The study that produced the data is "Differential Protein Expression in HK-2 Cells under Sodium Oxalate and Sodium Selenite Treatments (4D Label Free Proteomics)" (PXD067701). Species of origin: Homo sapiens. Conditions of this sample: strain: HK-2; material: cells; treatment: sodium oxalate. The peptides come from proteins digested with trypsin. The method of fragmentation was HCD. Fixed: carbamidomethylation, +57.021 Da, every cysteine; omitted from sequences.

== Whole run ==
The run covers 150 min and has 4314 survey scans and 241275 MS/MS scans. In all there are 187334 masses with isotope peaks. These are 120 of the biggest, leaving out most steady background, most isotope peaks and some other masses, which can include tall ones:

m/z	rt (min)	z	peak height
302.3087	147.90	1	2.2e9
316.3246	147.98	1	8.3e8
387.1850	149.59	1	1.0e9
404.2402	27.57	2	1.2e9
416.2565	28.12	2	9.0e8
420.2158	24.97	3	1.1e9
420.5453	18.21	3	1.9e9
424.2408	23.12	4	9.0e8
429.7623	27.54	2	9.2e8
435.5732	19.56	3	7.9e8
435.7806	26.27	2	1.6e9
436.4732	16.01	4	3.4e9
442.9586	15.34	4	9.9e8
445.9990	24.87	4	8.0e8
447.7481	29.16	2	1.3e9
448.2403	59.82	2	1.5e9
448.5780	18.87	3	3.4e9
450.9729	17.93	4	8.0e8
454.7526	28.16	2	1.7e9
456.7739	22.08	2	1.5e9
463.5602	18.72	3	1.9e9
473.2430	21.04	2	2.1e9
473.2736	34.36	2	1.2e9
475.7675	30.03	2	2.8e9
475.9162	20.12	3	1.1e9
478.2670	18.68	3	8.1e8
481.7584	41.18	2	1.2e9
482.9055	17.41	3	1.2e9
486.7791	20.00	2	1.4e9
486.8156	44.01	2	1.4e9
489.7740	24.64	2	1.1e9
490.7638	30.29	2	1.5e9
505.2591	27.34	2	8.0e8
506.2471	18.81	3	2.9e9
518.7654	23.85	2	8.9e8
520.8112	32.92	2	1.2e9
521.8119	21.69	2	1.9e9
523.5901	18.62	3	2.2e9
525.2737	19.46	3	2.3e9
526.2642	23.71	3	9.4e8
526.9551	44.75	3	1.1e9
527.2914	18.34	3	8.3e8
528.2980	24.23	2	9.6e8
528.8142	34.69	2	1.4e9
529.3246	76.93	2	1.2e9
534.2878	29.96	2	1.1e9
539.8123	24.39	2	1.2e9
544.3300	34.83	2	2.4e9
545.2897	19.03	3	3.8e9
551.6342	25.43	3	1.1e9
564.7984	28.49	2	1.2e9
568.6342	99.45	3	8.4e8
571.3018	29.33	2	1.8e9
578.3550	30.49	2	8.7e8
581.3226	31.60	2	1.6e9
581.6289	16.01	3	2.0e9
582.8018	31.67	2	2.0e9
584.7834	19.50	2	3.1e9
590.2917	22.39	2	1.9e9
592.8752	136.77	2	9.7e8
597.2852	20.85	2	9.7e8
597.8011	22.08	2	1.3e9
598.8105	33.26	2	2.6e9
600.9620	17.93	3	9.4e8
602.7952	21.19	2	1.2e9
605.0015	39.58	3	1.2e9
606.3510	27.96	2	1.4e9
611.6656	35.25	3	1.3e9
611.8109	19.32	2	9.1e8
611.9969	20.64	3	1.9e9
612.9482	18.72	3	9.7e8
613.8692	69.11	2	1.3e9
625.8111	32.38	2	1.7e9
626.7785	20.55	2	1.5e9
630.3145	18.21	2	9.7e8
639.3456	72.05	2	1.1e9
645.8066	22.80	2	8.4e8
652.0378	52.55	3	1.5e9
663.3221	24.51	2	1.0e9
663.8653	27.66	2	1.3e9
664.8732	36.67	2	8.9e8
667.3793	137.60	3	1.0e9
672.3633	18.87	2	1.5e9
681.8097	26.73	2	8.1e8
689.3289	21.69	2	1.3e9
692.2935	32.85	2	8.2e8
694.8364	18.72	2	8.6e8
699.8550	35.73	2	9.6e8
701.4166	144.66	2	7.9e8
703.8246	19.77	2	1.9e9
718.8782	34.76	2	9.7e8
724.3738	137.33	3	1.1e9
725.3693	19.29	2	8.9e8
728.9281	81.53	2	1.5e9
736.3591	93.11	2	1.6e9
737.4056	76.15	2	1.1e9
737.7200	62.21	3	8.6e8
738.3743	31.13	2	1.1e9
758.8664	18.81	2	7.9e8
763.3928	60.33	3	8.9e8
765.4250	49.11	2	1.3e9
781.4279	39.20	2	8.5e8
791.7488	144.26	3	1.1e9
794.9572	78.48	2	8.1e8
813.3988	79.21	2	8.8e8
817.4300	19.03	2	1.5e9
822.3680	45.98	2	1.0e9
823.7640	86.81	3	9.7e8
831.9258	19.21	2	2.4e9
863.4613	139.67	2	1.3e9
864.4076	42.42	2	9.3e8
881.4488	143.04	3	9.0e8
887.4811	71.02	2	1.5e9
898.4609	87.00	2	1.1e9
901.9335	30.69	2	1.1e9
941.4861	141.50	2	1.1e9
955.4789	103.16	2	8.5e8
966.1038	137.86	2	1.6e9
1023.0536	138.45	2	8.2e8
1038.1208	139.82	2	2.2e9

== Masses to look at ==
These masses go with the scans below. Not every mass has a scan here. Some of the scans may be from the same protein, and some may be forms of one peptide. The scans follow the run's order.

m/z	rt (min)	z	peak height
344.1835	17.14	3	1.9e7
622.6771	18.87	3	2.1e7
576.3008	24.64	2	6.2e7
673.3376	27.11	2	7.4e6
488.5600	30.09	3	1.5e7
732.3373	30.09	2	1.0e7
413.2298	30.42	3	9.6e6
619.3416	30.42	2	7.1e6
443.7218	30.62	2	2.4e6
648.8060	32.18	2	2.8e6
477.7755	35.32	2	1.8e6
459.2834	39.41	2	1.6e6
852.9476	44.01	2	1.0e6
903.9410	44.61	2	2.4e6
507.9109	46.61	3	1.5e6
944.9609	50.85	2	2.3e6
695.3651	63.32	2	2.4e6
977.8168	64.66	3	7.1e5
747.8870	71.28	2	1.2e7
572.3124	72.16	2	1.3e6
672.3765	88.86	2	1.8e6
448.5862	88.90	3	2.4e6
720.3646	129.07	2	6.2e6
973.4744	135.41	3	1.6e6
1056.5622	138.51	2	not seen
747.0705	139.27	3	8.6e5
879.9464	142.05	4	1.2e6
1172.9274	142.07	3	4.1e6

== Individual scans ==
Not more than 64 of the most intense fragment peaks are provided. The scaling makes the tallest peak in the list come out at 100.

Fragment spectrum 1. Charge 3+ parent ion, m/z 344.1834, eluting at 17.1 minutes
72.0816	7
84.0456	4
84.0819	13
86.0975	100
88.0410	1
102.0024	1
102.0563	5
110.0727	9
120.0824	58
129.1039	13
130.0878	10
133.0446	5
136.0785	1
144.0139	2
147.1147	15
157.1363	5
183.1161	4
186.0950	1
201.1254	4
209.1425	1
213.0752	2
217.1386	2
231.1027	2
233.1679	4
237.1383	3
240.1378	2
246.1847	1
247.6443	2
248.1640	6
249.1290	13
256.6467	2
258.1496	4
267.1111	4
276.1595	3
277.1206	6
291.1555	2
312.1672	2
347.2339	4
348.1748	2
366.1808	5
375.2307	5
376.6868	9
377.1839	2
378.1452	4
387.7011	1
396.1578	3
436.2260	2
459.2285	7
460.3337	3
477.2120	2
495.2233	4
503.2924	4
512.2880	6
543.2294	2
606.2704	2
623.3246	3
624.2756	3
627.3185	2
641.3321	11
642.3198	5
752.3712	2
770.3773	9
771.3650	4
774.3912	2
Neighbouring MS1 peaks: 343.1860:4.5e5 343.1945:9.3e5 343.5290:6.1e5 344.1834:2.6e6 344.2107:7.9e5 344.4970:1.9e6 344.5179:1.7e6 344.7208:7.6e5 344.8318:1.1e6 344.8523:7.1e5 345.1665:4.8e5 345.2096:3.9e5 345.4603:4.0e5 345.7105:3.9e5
Matched peaks: 84.05 is Imm-E-H2O; 84.08 is Imm-K-NH3; 86.10 is Imm-L/I; 102.06 is Imm-E; 120.08 is Imm-F; 129.10 is y1-H2O; 130.09 is y1-NH3; 147.11 is y1; 233.17 is a2; 376.69 is y7-H2O^2; 459.23 is y8^2; 623.32 is b6-H2O; 641.33 is b6; 752.37 is b7-H2O; 770.38 is b7
Sequence: LFAPDPENK - about even
Protein: Intermembrane lipid transfer protein VPS13B (VPS13B, Q7Z7G8), if the peptide is right

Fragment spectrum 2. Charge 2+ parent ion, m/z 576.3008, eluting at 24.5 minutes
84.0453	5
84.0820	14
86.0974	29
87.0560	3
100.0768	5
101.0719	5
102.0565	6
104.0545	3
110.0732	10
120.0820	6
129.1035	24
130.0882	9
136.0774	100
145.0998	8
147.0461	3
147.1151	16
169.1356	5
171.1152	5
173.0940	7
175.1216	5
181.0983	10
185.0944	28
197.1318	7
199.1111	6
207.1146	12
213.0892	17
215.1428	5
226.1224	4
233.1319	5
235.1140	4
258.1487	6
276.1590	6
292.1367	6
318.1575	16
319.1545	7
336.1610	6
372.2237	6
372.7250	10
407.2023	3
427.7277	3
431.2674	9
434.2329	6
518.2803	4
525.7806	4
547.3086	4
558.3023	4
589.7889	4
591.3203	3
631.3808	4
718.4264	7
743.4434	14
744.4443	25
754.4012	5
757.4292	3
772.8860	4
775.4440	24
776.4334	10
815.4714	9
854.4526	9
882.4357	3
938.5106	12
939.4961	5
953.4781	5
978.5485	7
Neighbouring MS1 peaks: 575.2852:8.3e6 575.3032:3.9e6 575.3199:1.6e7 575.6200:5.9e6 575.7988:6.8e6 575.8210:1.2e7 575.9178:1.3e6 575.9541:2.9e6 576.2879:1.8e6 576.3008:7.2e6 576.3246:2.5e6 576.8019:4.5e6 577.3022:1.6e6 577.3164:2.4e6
Matched peaks: 84.05 is Imm-E-H2O; 84.08 is Imm-K-NH3; 86.10 is Imm-L/I; 101.07 is Imm-Q; 102.06 is Imm-E; 104.05 is Imm-M; 129.10 is y1-H2O; 130.09 is y1-NH3; 136.08 is Imm-Y; 147.12 is y1; 171.12 is a2; 181.10 is b2-H2O; 199.11 is b2; 258.15 is y2-H2O; 276.16 is y2; 407.20 is y3; 525.78 is y9^2; 591.32 is y5; 754.40 is y6; 882.44 is y7; 953.48 is y8
Sequence: TPAQYALMEK - highly likely
Protein: Ras-related protein Rab-34 (RAB34, Q9BZG1)

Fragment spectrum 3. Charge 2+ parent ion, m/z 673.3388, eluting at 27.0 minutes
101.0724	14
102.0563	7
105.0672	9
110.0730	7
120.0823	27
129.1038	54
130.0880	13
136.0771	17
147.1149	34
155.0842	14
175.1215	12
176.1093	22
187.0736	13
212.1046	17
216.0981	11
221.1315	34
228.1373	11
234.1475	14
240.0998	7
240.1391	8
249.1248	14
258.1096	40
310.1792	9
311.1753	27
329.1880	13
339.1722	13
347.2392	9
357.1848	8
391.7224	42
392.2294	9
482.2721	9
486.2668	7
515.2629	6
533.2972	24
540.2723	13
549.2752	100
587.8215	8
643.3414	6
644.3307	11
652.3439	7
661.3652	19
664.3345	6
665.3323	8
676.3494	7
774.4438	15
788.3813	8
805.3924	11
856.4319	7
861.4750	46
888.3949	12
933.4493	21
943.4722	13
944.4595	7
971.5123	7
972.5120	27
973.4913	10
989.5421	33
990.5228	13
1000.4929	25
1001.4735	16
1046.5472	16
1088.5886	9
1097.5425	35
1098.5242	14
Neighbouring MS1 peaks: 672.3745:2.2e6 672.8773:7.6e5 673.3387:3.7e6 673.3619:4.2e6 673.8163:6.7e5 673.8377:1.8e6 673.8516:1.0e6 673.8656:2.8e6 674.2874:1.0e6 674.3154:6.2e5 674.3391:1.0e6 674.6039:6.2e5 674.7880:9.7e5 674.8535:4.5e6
Matched peaks: 120.08 is Imm-F; 129.10 is y1-H2O; 130.09 is y1-NH3; 136.08 is Imm-Y; 147.11 is y1; 221.13 is a2; 249.12 is b2; 310.18 is y2; 482.27 is y4; 540.27 is y10-H2O^2; 549.28 is y10^2; 664.33 is parent-H2O^2; 856.43 is y7; 943.47 is y8; 1000.49 is y9; 1097.54 is y10
Sequence: FTPGSCTLTAYK - almost certain
Protein: Pre-mRNA-processing-splicing factor 8 (PRPF8, Q6P2Q9)

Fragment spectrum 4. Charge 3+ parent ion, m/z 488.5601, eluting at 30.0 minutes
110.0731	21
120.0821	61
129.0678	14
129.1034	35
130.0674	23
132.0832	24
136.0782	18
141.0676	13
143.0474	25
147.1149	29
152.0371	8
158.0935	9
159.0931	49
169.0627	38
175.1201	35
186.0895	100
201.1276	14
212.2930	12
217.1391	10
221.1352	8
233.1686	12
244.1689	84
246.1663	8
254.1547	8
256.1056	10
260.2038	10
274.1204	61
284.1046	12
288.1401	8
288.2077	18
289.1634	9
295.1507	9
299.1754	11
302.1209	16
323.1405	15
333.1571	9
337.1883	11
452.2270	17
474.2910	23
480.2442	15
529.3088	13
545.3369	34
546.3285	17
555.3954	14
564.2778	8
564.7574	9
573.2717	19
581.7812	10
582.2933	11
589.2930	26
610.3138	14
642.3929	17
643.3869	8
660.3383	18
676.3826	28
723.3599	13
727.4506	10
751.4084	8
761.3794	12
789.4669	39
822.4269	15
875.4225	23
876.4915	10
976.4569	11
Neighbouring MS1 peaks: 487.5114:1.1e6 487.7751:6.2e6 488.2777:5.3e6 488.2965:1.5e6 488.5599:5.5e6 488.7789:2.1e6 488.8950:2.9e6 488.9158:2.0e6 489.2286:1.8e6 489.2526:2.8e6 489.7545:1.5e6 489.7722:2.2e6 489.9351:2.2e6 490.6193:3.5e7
Matched peaks: 110.07 is Imm-H; 136.08 is Imm-Y; 158.09 is y1-NH3; 159.09 is Imm-W; 175.12 is y1; 274.12 is a2; 284.10 is b2-H2O; 289.16 is y2; 295.15 is y4^2; 302.12 is b2; 452.23 is y3; 573.27 is y9-NH3^2; 581.78 is y9^2; 589.29 is y4; 660.34 is y5; 761.38 is y6; 875.42 is y7; 976.46 is y8
Sequence: DWWTNTAHYNR - almost certain
Protein: Pre-mRNA-processing-splicing factor 8 (PRPF8, Q6P2Q9)

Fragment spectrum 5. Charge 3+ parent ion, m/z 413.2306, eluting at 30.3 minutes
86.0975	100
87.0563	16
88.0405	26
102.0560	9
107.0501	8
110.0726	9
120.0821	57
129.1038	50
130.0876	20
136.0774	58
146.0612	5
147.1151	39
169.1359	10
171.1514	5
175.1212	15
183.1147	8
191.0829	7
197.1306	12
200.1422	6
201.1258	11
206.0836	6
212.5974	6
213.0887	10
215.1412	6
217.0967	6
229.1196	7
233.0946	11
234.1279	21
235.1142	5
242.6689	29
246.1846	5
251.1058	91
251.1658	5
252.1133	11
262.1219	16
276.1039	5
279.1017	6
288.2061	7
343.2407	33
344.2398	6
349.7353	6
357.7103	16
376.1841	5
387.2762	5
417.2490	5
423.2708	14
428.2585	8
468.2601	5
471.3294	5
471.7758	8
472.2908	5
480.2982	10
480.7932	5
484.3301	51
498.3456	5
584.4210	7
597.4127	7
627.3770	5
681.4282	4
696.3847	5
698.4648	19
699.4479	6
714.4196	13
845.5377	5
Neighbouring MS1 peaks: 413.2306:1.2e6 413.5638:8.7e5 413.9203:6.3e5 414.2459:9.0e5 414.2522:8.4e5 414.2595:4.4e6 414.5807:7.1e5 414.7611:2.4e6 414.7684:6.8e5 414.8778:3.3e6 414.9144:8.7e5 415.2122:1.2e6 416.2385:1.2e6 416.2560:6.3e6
Matched peaks: 86.10 is Imm-L/I; 87.06 is Imm-N; 88.04 is a1; 120.08 is Imm-F; 129.10 is y1-H2O; 130.09 is y1-NH3; 136.08 is Imm-Y; 147.12 is y1; 169.14 is int PV-CO; 197.13 is int PV; 234.13 is int NF-CO; 246.18 is y2; 251.11 is a2; 262.12 is int NF; 279.10 is b2; 343.24 is y3; 349.74 is y6^2; 423.27 is y7^2; 471.33 is y4; 471.78 is y8-NH3^2; 480.30 is y8^2; 584.42 is y5; 698.46 is y6; 845.54 is y7
Sequence: DYNFNLKPVK - almost certain
Protein: Pre-mRNA-processing-splicing factor 8 (PRPF8, Q6P2Q9)

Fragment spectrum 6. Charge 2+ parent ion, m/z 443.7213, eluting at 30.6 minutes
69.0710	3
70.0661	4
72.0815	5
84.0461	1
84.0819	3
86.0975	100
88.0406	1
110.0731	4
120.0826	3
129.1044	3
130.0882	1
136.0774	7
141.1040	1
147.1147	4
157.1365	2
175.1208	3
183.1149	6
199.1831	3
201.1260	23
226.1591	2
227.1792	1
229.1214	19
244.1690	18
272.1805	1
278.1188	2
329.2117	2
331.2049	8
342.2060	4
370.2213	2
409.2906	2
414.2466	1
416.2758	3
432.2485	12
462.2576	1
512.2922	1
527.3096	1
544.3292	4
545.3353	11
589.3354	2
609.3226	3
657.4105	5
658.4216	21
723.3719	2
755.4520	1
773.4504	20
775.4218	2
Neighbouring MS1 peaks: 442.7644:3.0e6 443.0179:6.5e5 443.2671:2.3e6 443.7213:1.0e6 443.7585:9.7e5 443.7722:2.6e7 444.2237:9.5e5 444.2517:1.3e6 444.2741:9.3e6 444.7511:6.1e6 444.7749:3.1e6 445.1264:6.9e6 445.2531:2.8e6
Matched peaks: 72.08 is Imm-V; 120.08 is Imm-F; 136.08 is Imm-Y; 175.12 is y1; 278.12 is b2; 331.20 is y3; 462.26 is y4; 609.32 is y5; 723.37 is y6
Sequence: YNFMGVR - more likely than not
Protein: Pre-mRNA-processing-splicing factor 8 (PRPF8, Q6P2Q9), if the peptide is right

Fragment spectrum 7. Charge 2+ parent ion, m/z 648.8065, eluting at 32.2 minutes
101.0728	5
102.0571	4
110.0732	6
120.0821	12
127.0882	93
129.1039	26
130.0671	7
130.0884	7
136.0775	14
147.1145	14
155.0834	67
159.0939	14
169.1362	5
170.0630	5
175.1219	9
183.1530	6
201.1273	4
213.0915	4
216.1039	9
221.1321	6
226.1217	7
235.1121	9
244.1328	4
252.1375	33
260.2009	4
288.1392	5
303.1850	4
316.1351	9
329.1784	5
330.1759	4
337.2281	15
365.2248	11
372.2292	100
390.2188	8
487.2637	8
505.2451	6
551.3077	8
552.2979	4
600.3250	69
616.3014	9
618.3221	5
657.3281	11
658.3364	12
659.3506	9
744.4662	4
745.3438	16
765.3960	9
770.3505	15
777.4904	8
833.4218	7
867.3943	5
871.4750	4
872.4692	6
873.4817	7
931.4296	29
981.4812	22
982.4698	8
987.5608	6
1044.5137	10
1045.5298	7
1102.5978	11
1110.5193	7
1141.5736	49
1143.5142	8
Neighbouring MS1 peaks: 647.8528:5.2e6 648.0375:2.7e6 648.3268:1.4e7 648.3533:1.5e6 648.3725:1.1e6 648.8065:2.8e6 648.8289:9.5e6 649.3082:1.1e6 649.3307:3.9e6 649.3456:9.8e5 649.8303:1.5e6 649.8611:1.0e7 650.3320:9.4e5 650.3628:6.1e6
Matched peaks: 101.07 is Imm-Q; 102.06 is Imm-E; 120.08 is Imm-F; 159.09 is Imm-W; 175.12 is y1; 288.14 is a2; 303.19 is y2; 316.14 is b2; 390.22 is y3; 505.25 is y4; 600.33 is y5-H2O; 765.40 is y6; 981.48 is y8; 1110.52 is y9
Sequence: WESEFIDSQR - highly likely
Protein: Pre-mRNA-processing-splicing factor 8 (PRPF8, Q6P2Q9)

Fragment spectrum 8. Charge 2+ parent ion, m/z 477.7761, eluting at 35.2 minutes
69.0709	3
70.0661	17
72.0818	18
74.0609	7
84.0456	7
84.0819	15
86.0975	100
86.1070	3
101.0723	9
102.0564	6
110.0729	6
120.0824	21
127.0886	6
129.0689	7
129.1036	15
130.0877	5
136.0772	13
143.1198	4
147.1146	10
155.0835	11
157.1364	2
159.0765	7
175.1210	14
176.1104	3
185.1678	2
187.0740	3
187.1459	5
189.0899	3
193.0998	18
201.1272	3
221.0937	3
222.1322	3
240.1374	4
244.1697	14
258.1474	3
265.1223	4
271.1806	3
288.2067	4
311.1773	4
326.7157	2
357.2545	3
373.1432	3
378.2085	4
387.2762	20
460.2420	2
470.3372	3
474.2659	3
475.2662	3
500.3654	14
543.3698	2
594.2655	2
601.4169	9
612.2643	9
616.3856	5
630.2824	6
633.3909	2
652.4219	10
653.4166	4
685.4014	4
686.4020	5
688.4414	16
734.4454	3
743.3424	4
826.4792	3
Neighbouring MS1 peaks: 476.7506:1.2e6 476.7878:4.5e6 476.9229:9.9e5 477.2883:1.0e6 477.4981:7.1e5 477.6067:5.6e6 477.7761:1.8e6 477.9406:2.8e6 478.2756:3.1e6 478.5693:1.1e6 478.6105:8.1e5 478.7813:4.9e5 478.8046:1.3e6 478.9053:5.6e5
Matched peaks: 70.07 is Imm-P; 74.06 is Imm-T; 84.08 is Imm-K-NH3; 86.10 is Imm-L/I; 129.10 is y1-H2O; 130.09 is y1-NH3; 136.08 is Imm-Y; 147.11 is y1; 193.10 is a2; 221.09 is b2; 244.17 is y2; 357.25 is y3; 470.34 is y4; 616.39 is y5-NH3; 633.39 is y5; 734.45 is y6
Sequence: GYTYILPK - highly likely
Protein: Pre-mRNA-processing-splicing factor 8 (PRPF8, Q6P2Q9)

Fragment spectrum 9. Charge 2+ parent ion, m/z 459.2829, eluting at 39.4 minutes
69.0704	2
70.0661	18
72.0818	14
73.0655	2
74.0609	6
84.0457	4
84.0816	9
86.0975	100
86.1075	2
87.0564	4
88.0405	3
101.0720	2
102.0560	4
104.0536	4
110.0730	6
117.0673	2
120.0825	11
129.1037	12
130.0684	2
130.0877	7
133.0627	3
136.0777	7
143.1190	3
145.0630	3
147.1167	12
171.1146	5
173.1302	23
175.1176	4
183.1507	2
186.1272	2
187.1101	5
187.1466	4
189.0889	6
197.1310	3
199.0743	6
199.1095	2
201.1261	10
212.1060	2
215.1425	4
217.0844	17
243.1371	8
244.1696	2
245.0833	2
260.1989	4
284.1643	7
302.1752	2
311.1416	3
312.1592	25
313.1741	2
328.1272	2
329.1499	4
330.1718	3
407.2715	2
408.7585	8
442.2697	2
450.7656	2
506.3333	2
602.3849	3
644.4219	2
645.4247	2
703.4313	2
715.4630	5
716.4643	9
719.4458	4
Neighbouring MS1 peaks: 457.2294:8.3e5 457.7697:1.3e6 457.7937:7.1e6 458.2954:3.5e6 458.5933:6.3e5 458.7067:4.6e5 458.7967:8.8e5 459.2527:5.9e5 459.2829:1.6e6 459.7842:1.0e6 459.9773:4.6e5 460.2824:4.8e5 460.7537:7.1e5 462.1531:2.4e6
Matched peaks: 70.07 is Imm-P; 72.08 is Imm-V; 74.06 is a1; 84.08 is Imm-K-NH3; 86.10 is Imm-L/I; 87.06 is Imm-N; 120.08 is Imm-F; 129.10 is y1-H2O; 130.09 is y1-NH3; 147.12 is y1; 171.11 is a2; 199.11 is b2; 212.11 is int PN; 260.20 is y2; 407.27 is y3; 408.76 is y7^2; 450.77 is parent-NH3^2; 506.33 is y4; 719.45 is y6
Sequence: TPNVVFIK - more likely than not
Protein: Pre-mRNA-processing-splicing factor 8 (PRPF8, Q6P2Q9), if the peptide is right

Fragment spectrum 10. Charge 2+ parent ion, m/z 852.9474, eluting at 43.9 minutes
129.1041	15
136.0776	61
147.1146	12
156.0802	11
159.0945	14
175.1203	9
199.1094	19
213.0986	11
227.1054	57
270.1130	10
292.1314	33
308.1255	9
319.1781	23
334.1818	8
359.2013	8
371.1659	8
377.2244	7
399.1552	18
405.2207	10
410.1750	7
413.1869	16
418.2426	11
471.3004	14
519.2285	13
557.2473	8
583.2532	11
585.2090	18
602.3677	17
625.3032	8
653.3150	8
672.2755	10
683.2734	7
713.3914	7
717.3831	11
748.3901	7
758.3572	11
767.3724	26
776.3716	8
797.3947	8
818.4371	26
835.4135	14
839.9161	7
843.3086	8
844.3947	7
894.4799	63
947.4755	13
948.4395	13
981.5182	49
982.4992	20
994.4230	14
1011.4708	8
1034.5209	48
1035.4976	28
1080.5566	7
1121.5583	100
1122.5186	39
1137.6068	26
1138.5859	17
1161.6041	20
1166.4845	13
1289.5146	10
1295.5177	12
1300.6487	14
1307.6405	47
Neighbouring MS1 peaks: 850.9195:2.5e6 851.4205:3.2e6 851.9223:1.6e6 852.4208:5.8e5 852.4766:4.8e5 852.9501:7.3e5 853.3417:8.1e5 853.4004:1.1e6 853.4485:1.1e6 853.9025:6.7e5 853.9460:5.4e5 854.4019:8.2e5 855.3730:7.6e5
Matched peaks: 129.10 is y1-H2O; 136.08 is Imm-Y; 147.11 is y1; 292.13 is b3; 334.18 is int GYL; 377.22 is a4; 405.22 is b4; 471.30 is y4; 625.30 is b6; 894.48 is y8; 981.52 is y9; 1080.56 is y10; 1137.61 is y11; 1300.65 is y12
Sequence: AGYLYGVSPPDNPQVK - almost certain
Protein: Pre-mRNA-processing-splicing factor 8 (PRPF8, Q6P2Q9)

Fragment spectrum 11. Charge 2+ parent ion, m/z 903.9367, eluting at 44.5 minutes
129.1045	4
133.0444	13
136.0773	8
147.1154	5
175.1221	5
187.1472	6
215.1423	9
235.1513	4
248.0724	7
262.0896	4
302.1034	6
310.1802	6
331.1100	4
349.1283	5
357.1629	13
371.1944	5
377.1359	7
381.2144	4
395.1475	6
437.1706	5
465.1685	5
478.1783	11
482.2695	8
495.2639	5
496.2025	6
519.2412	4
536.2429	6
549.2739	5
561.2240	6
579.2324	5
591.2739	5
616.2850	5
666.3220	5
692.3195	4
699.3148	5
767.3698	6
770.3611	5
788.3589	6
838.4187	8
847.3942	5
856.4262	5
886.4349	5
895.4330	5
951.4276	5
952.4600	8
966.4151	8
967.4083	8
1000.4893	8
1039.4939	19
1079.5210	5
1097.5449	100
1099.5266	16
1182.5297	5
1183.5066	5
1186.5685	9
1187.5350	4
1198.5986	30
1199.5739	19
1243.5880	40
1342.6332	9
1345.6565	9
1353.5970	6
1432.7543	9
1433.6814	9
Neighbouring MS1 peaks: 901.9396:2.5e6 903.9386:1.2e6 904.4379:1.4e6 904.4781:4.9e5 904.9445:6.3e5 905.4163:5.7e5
Relative to scan 3, this peptide measures about 461.20 Da heavier. The peaks in common include that scan's y1, y2, y4, y7, y9, y10 and y10^2.
Matched peaks: 129.10 is y1-H2O; 133.04 is Imm-C(cam); 136.08 is Imm-Y; 147.12 is y1; 187.15 is a2; 215.14 is b2; 248.07 is int CS; 262.09 is int TC; 310.18 is y2; 357.16 is b3-H2O; 381.21 is y3; 482.27 is y4; 549.27 is y10^2; 591.27 is y11-NH3^2; 616.29 is int PGSCTL; 692.32 is b6-H2O; 788.36 is y14-NH3^2; 838.42 is y7-H2O; 847.39 is y15^2; 856.43 is y7; 895.43 is parent-NH3^2; 951.43 is b9; 1000.49 is y9; 1079.52 is y10-H2O; 1097.54 is y10; 1198.60 is y11; 1345.66 is y12
Sequence: ITCSFTPGSCTLTAYK - almost certain
Protein: Pre-mRNA-processing-splicing factor 8 (PRPF8, Q6P2Q9)

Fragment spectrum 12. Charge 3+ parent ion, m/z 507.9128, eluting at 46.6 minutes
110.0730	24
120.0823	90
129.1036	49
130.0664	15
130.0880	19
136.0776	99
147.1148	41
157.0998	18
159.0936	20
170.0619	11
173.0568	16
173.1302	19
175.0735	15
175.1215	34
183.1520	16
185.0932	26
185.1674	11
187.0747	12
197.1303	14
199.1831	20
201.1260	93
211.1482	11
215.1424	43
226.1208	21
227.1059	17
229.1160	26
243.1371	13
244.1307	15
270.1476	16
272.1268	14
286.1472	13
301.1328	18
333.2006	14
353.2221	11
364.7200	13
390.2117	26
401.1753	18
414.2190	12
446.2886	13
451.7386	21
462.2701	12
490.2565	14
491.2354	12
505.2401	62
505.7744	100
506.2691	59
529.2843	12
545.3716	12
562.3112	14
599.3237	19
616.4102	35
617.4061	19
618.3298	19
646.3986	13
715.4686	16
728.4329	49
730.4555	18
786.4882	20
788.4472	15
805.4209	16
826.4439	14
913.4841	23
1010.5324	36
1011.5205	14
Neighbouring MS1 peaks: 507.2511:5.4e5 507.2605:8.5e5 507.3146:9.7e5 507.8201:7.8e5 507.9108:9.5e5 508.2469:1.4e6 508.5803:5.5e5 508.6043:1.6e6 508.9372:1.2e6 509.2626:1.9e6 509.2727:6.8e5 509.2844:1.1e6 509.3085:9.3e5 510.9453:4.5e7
Compared with scan 7, the neutral mass is about 225.12 Da heavier. Shared peaks include that scan's y1, y3 and y4.
Matched peaks: 120.08 is Imm-F; 159.09 is Imm-W; 175.12 is y1; 226.12 is b2; 286.15 is y2-NH3; 390.21 is y3; 491.24 is y8^2; 505.24 is y4; 618.33 is y5
Sequence: QPWESEFIDSQR - more likely than not
Protein: Pre-mRNA-processing-splicing factor 8 (PRPF8, Q6P2Q9), if the peptide is right

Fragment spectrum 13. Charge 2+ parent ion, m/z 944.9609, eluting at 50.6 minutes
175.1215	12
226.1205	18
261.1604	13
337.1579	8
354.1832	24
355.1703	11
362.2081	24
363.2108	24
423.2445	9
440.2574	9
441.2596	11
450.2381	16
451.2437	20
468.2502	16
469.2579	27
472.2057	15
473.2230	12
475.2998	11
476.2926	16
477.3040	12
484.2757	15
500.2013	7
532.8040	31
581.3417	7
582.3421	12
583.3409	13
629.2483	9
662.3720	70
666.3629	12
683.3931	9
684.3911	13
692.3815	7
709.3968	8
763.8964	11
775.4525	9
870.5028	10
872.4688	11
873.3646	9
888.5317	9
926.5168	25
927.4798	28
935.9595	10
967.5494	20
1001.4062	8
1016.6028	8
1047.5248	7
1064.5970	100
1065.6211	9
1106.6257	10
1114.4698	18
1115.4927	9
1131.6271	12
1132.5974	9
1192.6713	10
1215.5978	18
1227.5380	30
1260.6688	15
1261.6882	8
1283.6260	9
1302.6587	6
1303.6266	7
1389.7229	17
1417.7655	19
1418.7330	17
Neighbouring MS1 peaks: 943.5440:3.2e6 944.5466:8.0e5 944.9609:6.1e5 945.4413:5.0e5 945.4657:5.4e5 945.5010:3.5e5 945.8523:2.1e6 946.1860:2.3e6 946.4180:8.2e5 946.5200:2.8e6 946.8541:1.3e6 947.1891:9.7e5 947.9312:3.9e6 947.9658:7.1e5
Matched peaks: 175.12 is y1; 472.21 is a5; 500.20 is b5; 629.25 is b6; 662.37 is y5; 763.90 is y12^2; 775.45 is y6; 888.53 is y7; 935.96 is parent-H2O^2; 1016.60 is y8; 1114.47 is b10; 1131.63 is y9; 1227.54 is b11; 1260.67 is y10; 1389.72 is y11
Sequence: SGMSHEEDQLIPNLYR - almost certain
Protein: Pre-mRNA-processing-splicing factor 8 (PRPF8, Q6P2Q9)

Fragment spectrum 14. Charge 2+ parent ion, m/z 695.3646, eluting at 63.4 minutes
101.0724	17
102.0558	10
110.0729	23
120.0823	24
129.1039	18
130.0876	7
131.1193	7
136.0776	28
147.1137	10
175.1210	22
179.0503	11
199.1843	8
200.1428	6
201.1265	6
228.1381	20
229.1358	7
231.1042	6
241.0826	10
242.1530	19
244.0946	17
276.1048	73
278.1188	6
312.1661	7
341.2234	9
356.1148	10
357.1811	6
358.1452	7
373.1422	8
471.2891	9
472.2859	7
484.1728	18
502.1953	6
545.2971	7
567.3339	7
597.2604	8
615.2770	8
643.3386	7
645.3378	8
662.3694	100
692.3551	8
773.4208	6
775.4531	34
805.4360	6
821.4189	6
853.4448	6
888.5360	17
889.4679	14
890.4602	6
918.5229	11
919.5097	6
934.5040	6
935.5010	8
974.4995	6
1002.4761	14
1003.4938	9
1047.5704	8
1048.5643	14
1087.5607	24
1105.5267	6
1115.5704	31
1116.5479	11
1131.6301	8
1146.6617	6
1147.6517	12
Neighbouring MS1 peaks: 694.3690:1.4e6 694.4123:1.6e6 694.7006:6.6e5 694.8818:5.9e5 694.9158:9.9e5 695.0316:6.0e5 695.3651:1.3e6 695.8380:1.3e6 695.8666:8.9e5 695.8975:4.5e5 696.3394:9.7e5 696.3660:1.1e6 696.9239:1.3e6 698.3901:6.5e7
Relative to scan 13, this peptide measures about 499.19 Da lighter. Shared peaks include that scan's y1, y5, y6, y7 and y9.
Matched peaks: 101.07 is Imm-Q; 102.06 is a1; 136.08 is Imm-Y; 175.12 is y1; 241.08 is b2-H2O; 356.11 is b3-H2O; 357.18 is int DQL; 373.14 is int EDQ; 484.17 is b4-H2O; 597.26 is b5-H2O; 645.34 is y5-NH3; 662.37 is y5; 775.45 is y6; 888.54 is y7; 1131.63 is y9
Sequence: EEDQLIPNLYR - almost certain
Protein: Pre-mRNA-processing-splicing factor 8 (PRPF8, Q6P2Q9)

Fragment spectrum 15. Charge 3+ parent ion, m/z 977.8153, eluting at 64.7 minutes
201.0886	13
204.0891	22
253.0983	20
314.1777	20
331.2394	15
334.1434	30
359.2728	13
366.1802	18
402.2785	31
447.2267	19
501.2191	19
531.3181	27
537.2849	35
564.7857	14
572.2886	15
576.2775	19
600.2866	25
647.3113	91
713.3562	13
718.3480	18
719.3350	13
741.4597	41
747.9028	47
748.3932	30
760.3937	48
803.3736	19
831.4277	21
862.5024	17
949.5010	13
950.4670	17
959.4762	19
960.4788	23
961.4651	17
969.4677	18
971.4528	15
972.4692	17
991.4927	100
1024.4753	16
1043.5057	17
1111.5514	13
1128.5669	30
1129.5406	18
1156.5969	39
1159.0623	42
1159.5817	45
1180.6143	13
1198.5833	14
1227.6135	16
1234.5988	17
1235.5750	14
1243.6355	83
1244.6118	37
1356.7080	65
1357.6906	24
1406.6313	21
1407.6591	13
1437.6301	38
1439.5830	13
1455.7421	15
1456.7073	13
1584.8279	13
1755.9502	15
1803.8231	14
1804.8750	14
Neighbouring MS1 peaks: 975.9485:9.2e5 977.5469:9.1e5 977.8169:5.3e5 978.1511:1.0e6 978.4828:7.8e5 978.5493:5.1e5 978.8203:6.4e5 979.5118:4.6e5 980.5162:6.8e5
Matched peaks: 253.10 is b2; 366.18 is b3; 537.28 is y5; 564.79 is y10^2; 747.90 is y14^2; 803.37 is b15^2; 991.49 is y9; 1111.55 is y20^2; 1128.57 is y10; 1227.61 is y11; 1437.63 is b13; 1803.82 is b17
Sequence: DHLTAATHWASMDPAVVHPELN[Deamidated]GAAYR - highly likely
Protein: C-terminal-binding protein 1 (CTBP1, Q13363)

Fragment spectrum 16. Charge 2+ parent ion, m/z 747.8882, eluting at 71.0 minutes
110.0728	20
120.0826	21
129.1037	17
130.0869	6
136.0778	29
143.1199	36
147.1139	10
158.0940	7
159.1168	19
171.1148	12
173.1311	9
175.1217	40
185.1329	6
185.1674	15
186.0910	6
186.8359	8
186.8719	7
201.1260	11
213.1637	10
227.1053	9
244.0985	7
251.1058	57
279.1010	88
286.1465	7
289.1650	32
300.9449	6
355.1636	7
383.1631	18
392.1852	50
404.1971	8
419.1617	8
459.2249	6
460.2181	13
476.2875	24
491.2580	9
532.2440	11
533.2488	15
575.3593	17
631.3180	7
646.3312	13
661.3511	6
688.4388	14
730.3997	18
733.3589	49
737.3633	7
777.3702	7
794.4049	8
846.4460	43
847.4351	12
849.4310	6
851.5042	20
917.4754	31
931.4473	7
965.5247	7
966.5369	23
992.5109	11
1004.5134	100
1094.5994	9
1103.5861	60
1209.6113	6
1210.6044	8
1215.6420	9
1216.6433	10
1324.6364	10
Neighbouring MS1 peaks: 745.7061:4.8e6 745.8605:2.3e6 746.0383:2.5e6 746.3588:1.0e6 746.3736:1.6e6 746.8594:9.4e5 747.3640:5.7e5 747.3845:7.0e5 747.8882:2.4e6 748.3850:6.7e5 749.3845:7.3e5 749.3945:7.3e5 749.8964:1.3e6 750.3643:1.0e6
Matched peaks: 136.08 is Imm-Y; 143.12 is a2; 158.09 is y1-NH3; 171.11 is b2; 175.12 is y1; 286.15 is b3; 383.16 is b4-H2O; 392.19 is int DYL; 476.29 is y4; 491.26 is int DYLV; 575.36 is y5; 688.44 is y6; 851.50 is y7; 966.54 is y8; 1094.60 is y9; 1209.61 is y10; 1210.60 is y10 isotope; 1324.64 is y11
Sequence: GIDDQDYLVSLTR - almost certain
Protein: Phosphatidylinositol 5-phosphate 4-kinase type-2 gamma (PIP4K2C, Q8TBX8)

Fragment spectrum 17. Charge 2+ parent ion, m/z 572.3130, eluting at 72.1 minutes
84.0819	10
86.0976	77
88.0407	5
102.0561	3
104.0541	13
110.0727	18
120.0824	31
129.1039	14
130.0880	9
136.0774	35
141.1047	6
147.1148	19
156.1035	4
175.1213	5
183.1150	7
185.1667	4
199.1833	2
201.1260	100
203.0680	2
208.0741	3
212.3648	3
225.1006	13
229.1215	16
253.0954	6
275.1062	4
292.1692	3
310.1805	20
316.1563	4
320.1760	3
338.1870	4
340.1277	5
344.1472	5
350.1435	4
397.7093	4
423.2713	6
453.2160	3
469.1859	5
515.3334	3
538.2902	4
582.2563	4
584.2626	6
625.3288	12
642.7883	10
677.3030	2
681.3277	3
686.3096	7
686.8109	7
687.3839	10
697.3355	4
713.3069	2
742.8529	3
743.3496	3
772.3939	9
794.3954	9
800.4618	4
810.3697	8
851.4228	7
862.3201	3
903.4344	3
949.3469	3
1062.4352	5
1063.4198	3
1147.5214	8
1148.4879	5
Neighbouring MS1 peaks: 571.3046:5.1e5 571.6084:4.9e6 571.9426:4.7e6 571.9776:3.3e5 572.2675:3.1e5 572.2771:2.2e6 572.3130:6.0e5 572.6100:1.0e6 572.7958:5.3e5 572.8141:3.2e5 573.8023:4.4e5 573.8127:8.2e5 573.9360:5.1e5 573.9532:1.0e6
Matched peaks: 86.10 is Imm-L/I; 88.04 is a1; 175.12 is y1; 203.07 is a2; 316.16 is a3; 344.15 is b3; 515.33 is y4; 687.38 is y6; 800.46 is y7
Sequence: DDLIGDLVQR - about even
Protein: Bis(5'-adenosyl)-triphosphatase ENPP4 (ENPP4, Q9Y6X5), if the peptide is right

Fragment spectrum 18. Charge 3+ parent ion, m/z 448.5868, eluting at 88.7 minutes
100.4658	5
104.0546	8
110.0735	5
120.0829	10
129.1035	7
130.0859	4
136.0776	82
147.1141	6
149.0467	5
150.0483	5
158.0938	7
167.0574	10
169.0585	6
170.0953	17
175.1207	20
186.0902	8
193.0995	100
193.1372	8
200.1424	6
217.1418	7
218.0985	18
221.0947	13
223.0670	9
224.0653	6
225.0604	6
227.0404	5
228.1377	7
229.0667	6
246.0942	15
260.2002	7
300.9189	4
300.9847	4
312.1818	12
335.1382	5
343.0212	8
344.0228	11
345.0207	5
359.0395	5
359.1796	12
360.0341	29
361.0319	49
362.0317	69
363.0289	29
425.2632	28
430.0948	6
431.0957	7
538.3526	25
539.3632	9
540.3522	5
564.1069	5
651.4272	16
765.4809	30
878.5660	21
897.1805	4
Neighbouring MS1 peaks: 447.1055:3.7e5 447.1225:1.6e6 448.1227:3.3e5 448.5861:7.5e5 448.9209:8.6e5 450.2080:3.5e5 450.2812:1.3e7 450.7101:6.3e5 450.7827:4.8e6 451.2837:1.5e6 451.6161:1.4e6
Matched peaks: 104.05 is Imm-M; 110.07 is Imm-H; 136.08 is Imm-Y; 158.09 is y1-NH3; 175.12 is y1; 193.10 is a2; 200.14 is int LN-CO; 218.10 is int NM-CO; 221.09 is b2; 228.14 is int LN; 246.09 is int NM; 312.18 is y2; 335.14 is b3; 359.18 is int NML; 425.26 is y3; 538.35 is y4; 765.48 is y6; 878.57 is y7
Sequence: GYNMLNLLIHR - almost certain
Protein: Pre-mRNA-processing-splicing factor 8 (PRPF8, Q6P2Q9)

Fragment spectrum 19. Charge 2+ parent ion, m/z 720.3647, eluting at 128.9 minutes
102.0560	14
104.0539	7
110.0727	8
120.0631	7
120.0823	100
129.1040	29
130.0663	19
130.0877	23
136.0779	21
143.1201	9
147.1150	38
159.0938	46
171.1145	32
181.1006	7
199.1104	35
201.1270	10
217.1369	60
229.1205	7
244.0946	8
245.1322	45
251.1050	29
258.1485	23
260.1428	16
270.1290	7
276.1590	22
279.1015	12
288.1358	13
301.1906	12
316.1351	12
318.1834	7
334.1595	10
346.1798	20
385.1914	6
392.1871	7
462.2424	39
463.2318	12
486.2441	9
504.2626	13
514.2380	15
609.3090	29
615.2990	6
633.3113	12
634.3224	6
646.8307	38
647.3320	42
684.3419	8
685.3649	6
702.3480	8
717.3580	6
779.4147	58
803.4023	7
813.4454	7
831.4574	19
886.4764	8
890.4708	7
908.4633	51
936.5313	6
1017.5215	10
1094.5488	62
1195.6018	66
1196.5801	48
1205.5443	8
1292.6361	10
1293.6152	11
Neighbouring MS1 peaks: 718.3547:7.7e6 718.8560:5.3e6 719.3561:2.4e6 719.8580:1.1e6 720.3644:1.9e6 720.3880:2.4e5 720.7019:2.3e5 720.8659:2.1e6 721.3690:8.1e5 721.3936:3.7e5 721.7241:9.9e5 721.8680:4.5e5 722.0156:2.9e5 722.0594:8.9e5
Matched peaks: 102.06 is Imm-E; 120.08 is Imm-F; 129.10 is y1-H2O; 130.09 is y1-NH3; 143.12 is int GL-CO; 147.12 is y1; 159.09 is Imm-W; 171.11 is int GL; 181.10 is int PT-H2O; 199.11 is int PT; 217.14 is a2; 245.13 is b2; 258.15 is y2-H2O; 276.16 is y2; 316.14 is int WE; 318.18 is a3; 334.16 is int FW; 346.18 is b3; 385.19 is int PTW; 462.24 is y3; 486.24 is int WEGL; 514.24 is int PTWE; 609.31 is y4; 646.83 is y10^2; 647.33 is y10^2 isotope; 684.34 is int PTWEGL; 779.41 is y6; 908.46 is y7; 1094.55 is y8; 1195.60 is y9; 1292.64 is y10; 1293.62 is b10
Sequence: FPTWEGLFWEK - almost certain
Protein: Pre-mRNA-processing-splicing factor 8 (PRPF8, Q6P2Q9)

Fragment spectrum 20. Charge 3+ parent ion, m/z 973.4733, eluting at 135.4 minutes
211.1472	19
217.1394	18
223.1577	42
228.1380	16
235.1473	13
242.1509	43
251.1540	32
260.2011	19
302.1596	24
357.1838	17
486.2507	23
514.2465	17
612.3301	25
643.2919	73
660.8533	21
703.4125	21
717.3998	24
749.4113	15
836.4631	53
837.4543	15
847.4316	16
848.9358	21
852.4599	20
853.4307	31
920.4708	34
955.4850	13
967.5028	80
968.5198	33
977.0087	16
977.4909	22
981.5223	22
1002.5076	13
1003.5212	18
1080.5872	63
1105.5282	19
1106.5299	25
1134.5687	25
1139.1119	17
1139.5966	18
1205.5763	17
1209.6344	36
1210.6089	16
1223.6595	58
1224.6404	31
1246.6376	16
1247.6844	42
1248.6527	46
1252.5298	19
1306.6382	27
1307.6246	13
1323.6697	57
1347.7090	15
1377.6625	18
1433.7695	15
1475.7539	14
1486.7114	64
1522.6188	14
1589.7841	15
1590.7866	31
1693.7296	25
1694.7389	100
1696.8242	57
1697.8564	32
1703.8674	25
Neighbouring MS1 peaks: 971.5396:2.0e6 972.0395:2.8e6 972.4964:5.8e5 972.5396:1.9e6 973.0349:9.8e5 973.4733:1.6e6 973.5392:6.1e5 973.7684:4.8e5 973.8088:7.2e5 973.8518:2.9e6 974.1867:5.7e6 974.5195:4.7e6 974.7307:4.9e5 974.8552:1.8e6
Matched peaks: 217.14 is a2; 1522.62 is y13
Sequence: MLGLWENLNVIITSDHGMTQCSQDR - about even; alternatively FKGPGDTSNFDDYEEEEIRVSINEK - less likely
Protein: Bis(5'-adenosyl)-triphosphatase ENPP4 (ENPP4, Q9Y6X5), if the peptide is right

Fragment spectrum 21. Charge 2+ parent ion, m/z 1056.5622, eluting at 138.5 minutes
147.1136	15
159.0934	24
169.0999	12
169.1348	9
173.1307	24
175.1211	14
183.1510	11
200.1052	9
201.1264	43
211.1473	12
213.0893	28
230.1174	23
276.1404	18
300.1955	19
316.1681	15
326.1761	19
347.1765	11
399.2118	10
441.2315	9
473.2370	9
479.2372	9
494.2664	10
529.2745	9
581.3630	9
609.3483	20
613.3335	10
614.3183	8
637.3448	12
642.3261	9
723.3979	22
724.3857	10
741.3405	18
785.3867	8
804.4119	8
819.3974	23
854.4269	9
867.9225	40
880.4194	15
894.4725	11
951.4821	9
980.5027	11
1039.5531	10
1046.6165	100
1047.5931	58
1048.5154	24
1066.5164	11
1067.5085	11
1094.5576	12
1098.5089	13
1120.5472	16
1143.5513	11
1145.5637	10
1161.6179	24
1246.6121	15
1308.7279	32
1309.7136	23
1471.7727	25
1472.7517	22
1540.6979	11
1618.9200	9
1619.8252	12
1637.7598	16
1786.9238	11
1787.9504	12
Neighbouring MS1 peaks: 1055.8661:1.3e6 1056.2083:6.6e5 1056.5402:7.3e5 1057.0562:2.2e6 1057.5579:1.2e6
Matched peaks: 175.12 is y1; 213.09 is b2; 316.17 is int PAF; 326.18 is b3; 399.21 is y3; 494.27 is b5; 609.35 is y5; 723.40 is y6; 804.41 is b7; 951.48 is b8; 1046.62 is y9; 1066.52 is b9; 1161.62 is y10; 1308.73 is y11; 1471.77 is y12; 1786.92 is y15
Sequence: PDLPAFYFDPLINPISHR - almost certain
Protein: Pre-mRNA-processing-splicing factor 8 (PRPF8, Q6P2Q9)

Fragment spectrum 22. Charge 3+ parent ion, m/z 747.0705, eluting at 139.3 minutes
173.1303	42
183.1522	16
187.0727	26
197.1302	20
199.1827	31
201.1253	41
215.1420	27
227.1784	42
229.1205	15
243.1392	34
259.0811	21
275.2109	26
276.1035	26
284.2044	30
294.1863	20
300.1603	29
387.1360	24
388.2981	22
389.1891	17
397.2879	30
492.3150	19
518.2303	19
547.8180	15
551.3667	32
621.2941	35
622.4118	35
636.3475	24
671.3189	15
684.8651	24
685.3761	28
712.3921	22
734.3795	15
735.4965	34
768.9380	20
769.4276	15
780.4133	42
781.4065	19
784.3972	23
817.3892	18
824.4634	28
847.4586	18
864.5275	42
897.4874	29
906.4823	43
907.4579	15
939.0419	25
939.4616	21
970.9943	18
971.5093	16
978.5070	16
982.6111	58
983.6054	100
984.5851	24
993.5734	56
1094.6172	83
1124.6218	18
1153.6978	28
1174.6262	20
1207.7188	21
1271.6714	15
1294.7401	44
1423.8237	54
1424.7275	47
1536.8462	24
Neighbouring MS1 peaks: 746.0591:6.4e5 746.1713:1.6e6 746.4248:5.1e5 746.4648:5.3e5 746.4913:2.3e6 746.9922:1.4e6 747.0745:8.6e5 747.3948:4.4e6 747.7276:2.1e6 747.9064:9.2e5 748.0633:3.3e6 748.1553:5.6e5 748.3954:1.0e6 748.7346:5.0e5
Matched peaks: 173.13 is a2; 201.13 is b2; 294.19 is y2; 621.29 is y5; 636.35 is y11^2; 684.87 is y12^2; 734.38 is y6; 847.46 is y7; 978.51 is y8; 1174.63 is y10; 1271.67 is y11
Sequence: SINELSQVPPPVMLLPDDFK - highly likely
Protein: Phosphatidylinositol 5-phosphate 4-kinase type-2 gamma (PIP4K2C, Q8TBX8)

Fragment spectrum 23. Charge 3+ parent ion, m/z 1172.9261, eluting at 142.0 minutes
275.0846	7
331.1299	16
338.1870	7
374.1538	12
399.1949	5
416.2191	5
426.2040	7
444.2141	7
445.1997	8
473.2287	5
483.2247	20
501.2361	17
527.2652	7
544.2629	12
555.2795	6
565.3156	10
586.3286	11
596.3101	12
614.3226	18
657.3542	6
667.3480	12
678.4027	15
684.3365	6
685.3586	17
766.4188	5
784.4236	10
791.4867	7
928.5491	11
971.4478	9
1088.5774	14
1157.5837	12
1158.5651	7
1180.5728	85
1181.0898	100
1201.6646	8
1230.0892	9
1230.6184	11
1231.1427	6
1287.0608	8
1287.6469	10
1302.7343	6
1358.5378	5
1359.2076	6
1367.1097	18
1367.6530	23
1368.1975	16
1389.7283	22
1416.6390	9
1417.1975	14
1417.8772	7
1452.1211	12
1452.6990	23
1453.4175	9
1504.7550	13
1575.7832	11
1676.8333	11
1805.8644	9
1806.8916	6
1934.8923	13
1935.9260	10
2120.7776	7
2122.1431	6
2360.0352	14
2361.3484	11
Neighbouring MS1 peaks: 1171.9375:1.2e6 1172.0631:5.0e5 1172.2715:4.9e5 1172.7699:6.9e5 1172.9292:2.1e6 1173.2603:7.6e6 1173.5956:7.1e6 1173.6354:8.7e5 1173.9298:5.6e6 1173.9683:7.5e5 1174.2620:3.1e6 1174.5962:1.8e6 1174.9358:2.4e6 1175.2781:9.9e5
Matched peaks: 275.08 is int CN; 331.13 is b4; 338.19 is y2; 374.15 is int VCN; 416.22 is a5; 426.20 is b5-H2O; 444.21 is b5; 445.20 is int SVEE; 483.22 is b6-H2O; 501.24 is b6; 555.28 is int PAASVE; 565.32 is y4; 586.33 is a7; 596.31 is b7-H2O; 614.32 is b7; 667.35 is b8-H2O; 678.40 is y5; 685.36 is b8; 766.42 is b9-H2O; 784.42 is b9; 791.49 is y6; 928.55 is y7; 1088.58 is y8; 1157.58 is b12; 1201.66 is y9; 1302.73 is y10; 1389.73 is y11; 1504.76 is y12; 1676.83 is y14
Sequence: SAGDLGIAVCNVPAASVEETADSTLCHILNLYR - almost certain
Protein: C-terminal-binding protein 1 (CTBP1, Q13363)

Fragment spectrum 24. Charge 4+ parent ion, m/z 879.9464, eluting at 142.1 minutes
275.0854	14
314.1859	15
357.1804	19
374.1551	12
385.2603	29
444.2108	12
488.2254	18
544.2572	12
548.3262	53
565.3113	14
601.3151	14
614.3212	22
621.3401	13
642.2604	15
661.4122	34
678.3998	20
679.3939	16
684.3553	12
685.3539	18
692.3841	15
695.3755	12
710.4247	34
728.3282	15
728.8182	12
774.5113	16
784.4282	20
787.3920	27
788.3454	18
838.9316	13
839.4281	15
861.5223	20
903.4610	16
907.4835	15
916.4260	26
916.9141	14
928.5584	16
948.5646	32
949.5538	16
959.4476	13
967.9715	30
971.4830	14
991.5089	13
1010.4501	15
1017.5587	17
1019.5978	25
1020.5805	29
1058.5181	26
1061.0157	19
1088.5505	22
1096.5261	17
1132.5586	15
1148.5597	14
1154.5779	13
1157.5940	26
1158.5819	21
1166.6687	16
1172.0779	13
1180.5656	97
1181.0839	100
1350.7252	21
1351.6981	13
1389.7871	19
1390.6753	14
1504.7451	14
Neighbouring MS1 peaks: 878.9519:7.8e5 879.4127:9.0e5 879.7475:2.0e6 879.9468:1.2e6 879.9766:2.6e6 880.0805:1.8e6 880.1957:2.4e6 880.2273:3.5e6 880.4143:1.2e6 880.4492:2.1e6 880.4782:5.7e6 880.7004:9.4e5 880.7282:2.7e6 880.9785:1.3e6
The same neutral mass as scan 23, in a different charge state and at about the same time. Recurring here: that scan's b5, b7, b8, b9, y4, y5 and y12.
Matched peaks: 357.18 is int AGDL; 444.21 is b5; 565.31 is y4; 614.32 is b7; 678.40 is y5; 685.35 is b8; 695.38 is y11^2; 784.43 is b9; 787.39 is y21^3; 838.93 is y14^2; 839.43 is y14^2 isotope; 903.46 is y15^2; 959.45 is y16-NH3^2; 967.97 is y16^2; 1061.02 is y18^2; 1088.55 is y8; 1096.53 is y19^2; 1172.08 is y21-NH3^2; 1180.57 is y21^2; 1504.75 is y12
Sequence: SAGDLGIAVCNVPAASVEETADSTLCHILNLYR - highly likely
Protein: C-terminal-binding protein 1 (CTBP1, Q13363)

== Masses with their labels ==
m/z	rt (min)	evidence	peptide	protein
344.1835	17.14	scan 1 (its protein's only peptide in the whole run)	LFAPDPENK (only a guess)	VPS13B, if the peptide is right (rests on one peptide)
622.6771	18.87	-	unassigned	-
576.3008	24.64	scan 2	TPAQYALMEK	RAB34
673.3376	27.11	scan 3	FTPGSCTLTAYK	PRPF8
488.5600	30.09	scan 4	DWWTNTAHYNR	PRPF8
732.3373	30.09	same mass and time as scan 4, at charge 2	DWWTNTAHYNR	PRPF8
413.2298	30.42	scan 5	DYNFNLKPVK	PRPF8
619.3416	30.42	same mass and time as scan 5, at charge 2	DYNFNLKPVK	PRPF8
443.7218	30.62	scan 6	YNFMGVR (uncertain)	PRPF8, if the peptide is right
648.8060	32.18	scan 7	WESEFIDSQR	PRPF8
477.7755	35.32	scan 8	GYTYILPK	PRPF8
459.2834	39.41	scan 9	TPNVVFIK (uncertain)	PRPF8, if the peptide is right
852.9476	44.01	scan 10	AGYLYGVSPPDNPQVK	PRPF8
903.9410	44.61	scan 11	ITCSFTPGSCTLTAYK	PRPF8
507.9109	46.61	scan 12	QPWESEFIDSQR (uncertain)	PRPF8, if the peptide is right
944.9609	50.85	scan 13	SGMSHEEDQLIPNLYR	PRPF8
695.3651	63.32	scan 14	EEDQLIPNLYR	PRPF8
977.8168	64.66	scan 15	DHLTAATHWASMDPAVVHPELN[Deamidated]GAAYR	CTBP1
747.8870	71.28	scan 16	GIDDQDYLVSLTR	PIP4K2C
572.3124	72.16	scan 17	DDLIGDLVQR (only a guess)	ENPP4, if the peptide is right
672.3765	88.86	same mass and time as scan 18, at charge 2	GYNMLNLLIHR	PRPF8
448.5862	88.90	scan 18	GYNMLNLLIHR	PRPF8
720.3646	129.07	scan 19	FPTWEGLFWEK	PRPF8
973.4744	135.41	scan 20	MLGLWENLNVIITSDHGMTQCSQDR (uncertain)	ENPP4, if the peptide is right
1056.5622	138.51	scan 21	PDLPAFYFDPLINPISHR	PRPF8
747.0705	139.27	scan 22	SINELSQVPPPVMLLPDDFK	PIP4K2C
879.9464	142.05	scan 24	SAGDLGIAVCNVPAASVEETADSTLCHILNLYR	CTBP1
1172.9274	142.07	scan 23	SAGDLGIAVCNVPAASVEETADSTLCHILNLYR	CTBP1

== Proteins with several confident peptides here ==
- Scans 3, 4, 5, 7, 8, 10, 11, 13, 14, 18, 19 and 21: 12 peptides of Pre-mRNA-processing-splicing factor 8 (PRPF8, Q6P2Q9). These scans cover residues 345-362, 500-510, 519-528, 748-758, 1355-1370, 1375-1384, 1495-1505, 2101-2108, 2125-2140 and 2214-2229 of its 2335 residues. Scans 6, 9 and 12 may belong here too.
- Scans 15, 23 and 24: 2 peptides of C-terminal-binding protein 1 (CTBP1, Q13363). These scans cover residues 109-141 and 354-380 of its 440 residues.
- Scans 16 and 22: 2 peptides of Phosphatidylinositol 5-phosphate 4-kinase type-2 gamma (PIP4K2C, Q8TBX8). These scans cover residues 58-77 and 116-128 of its 421 residues.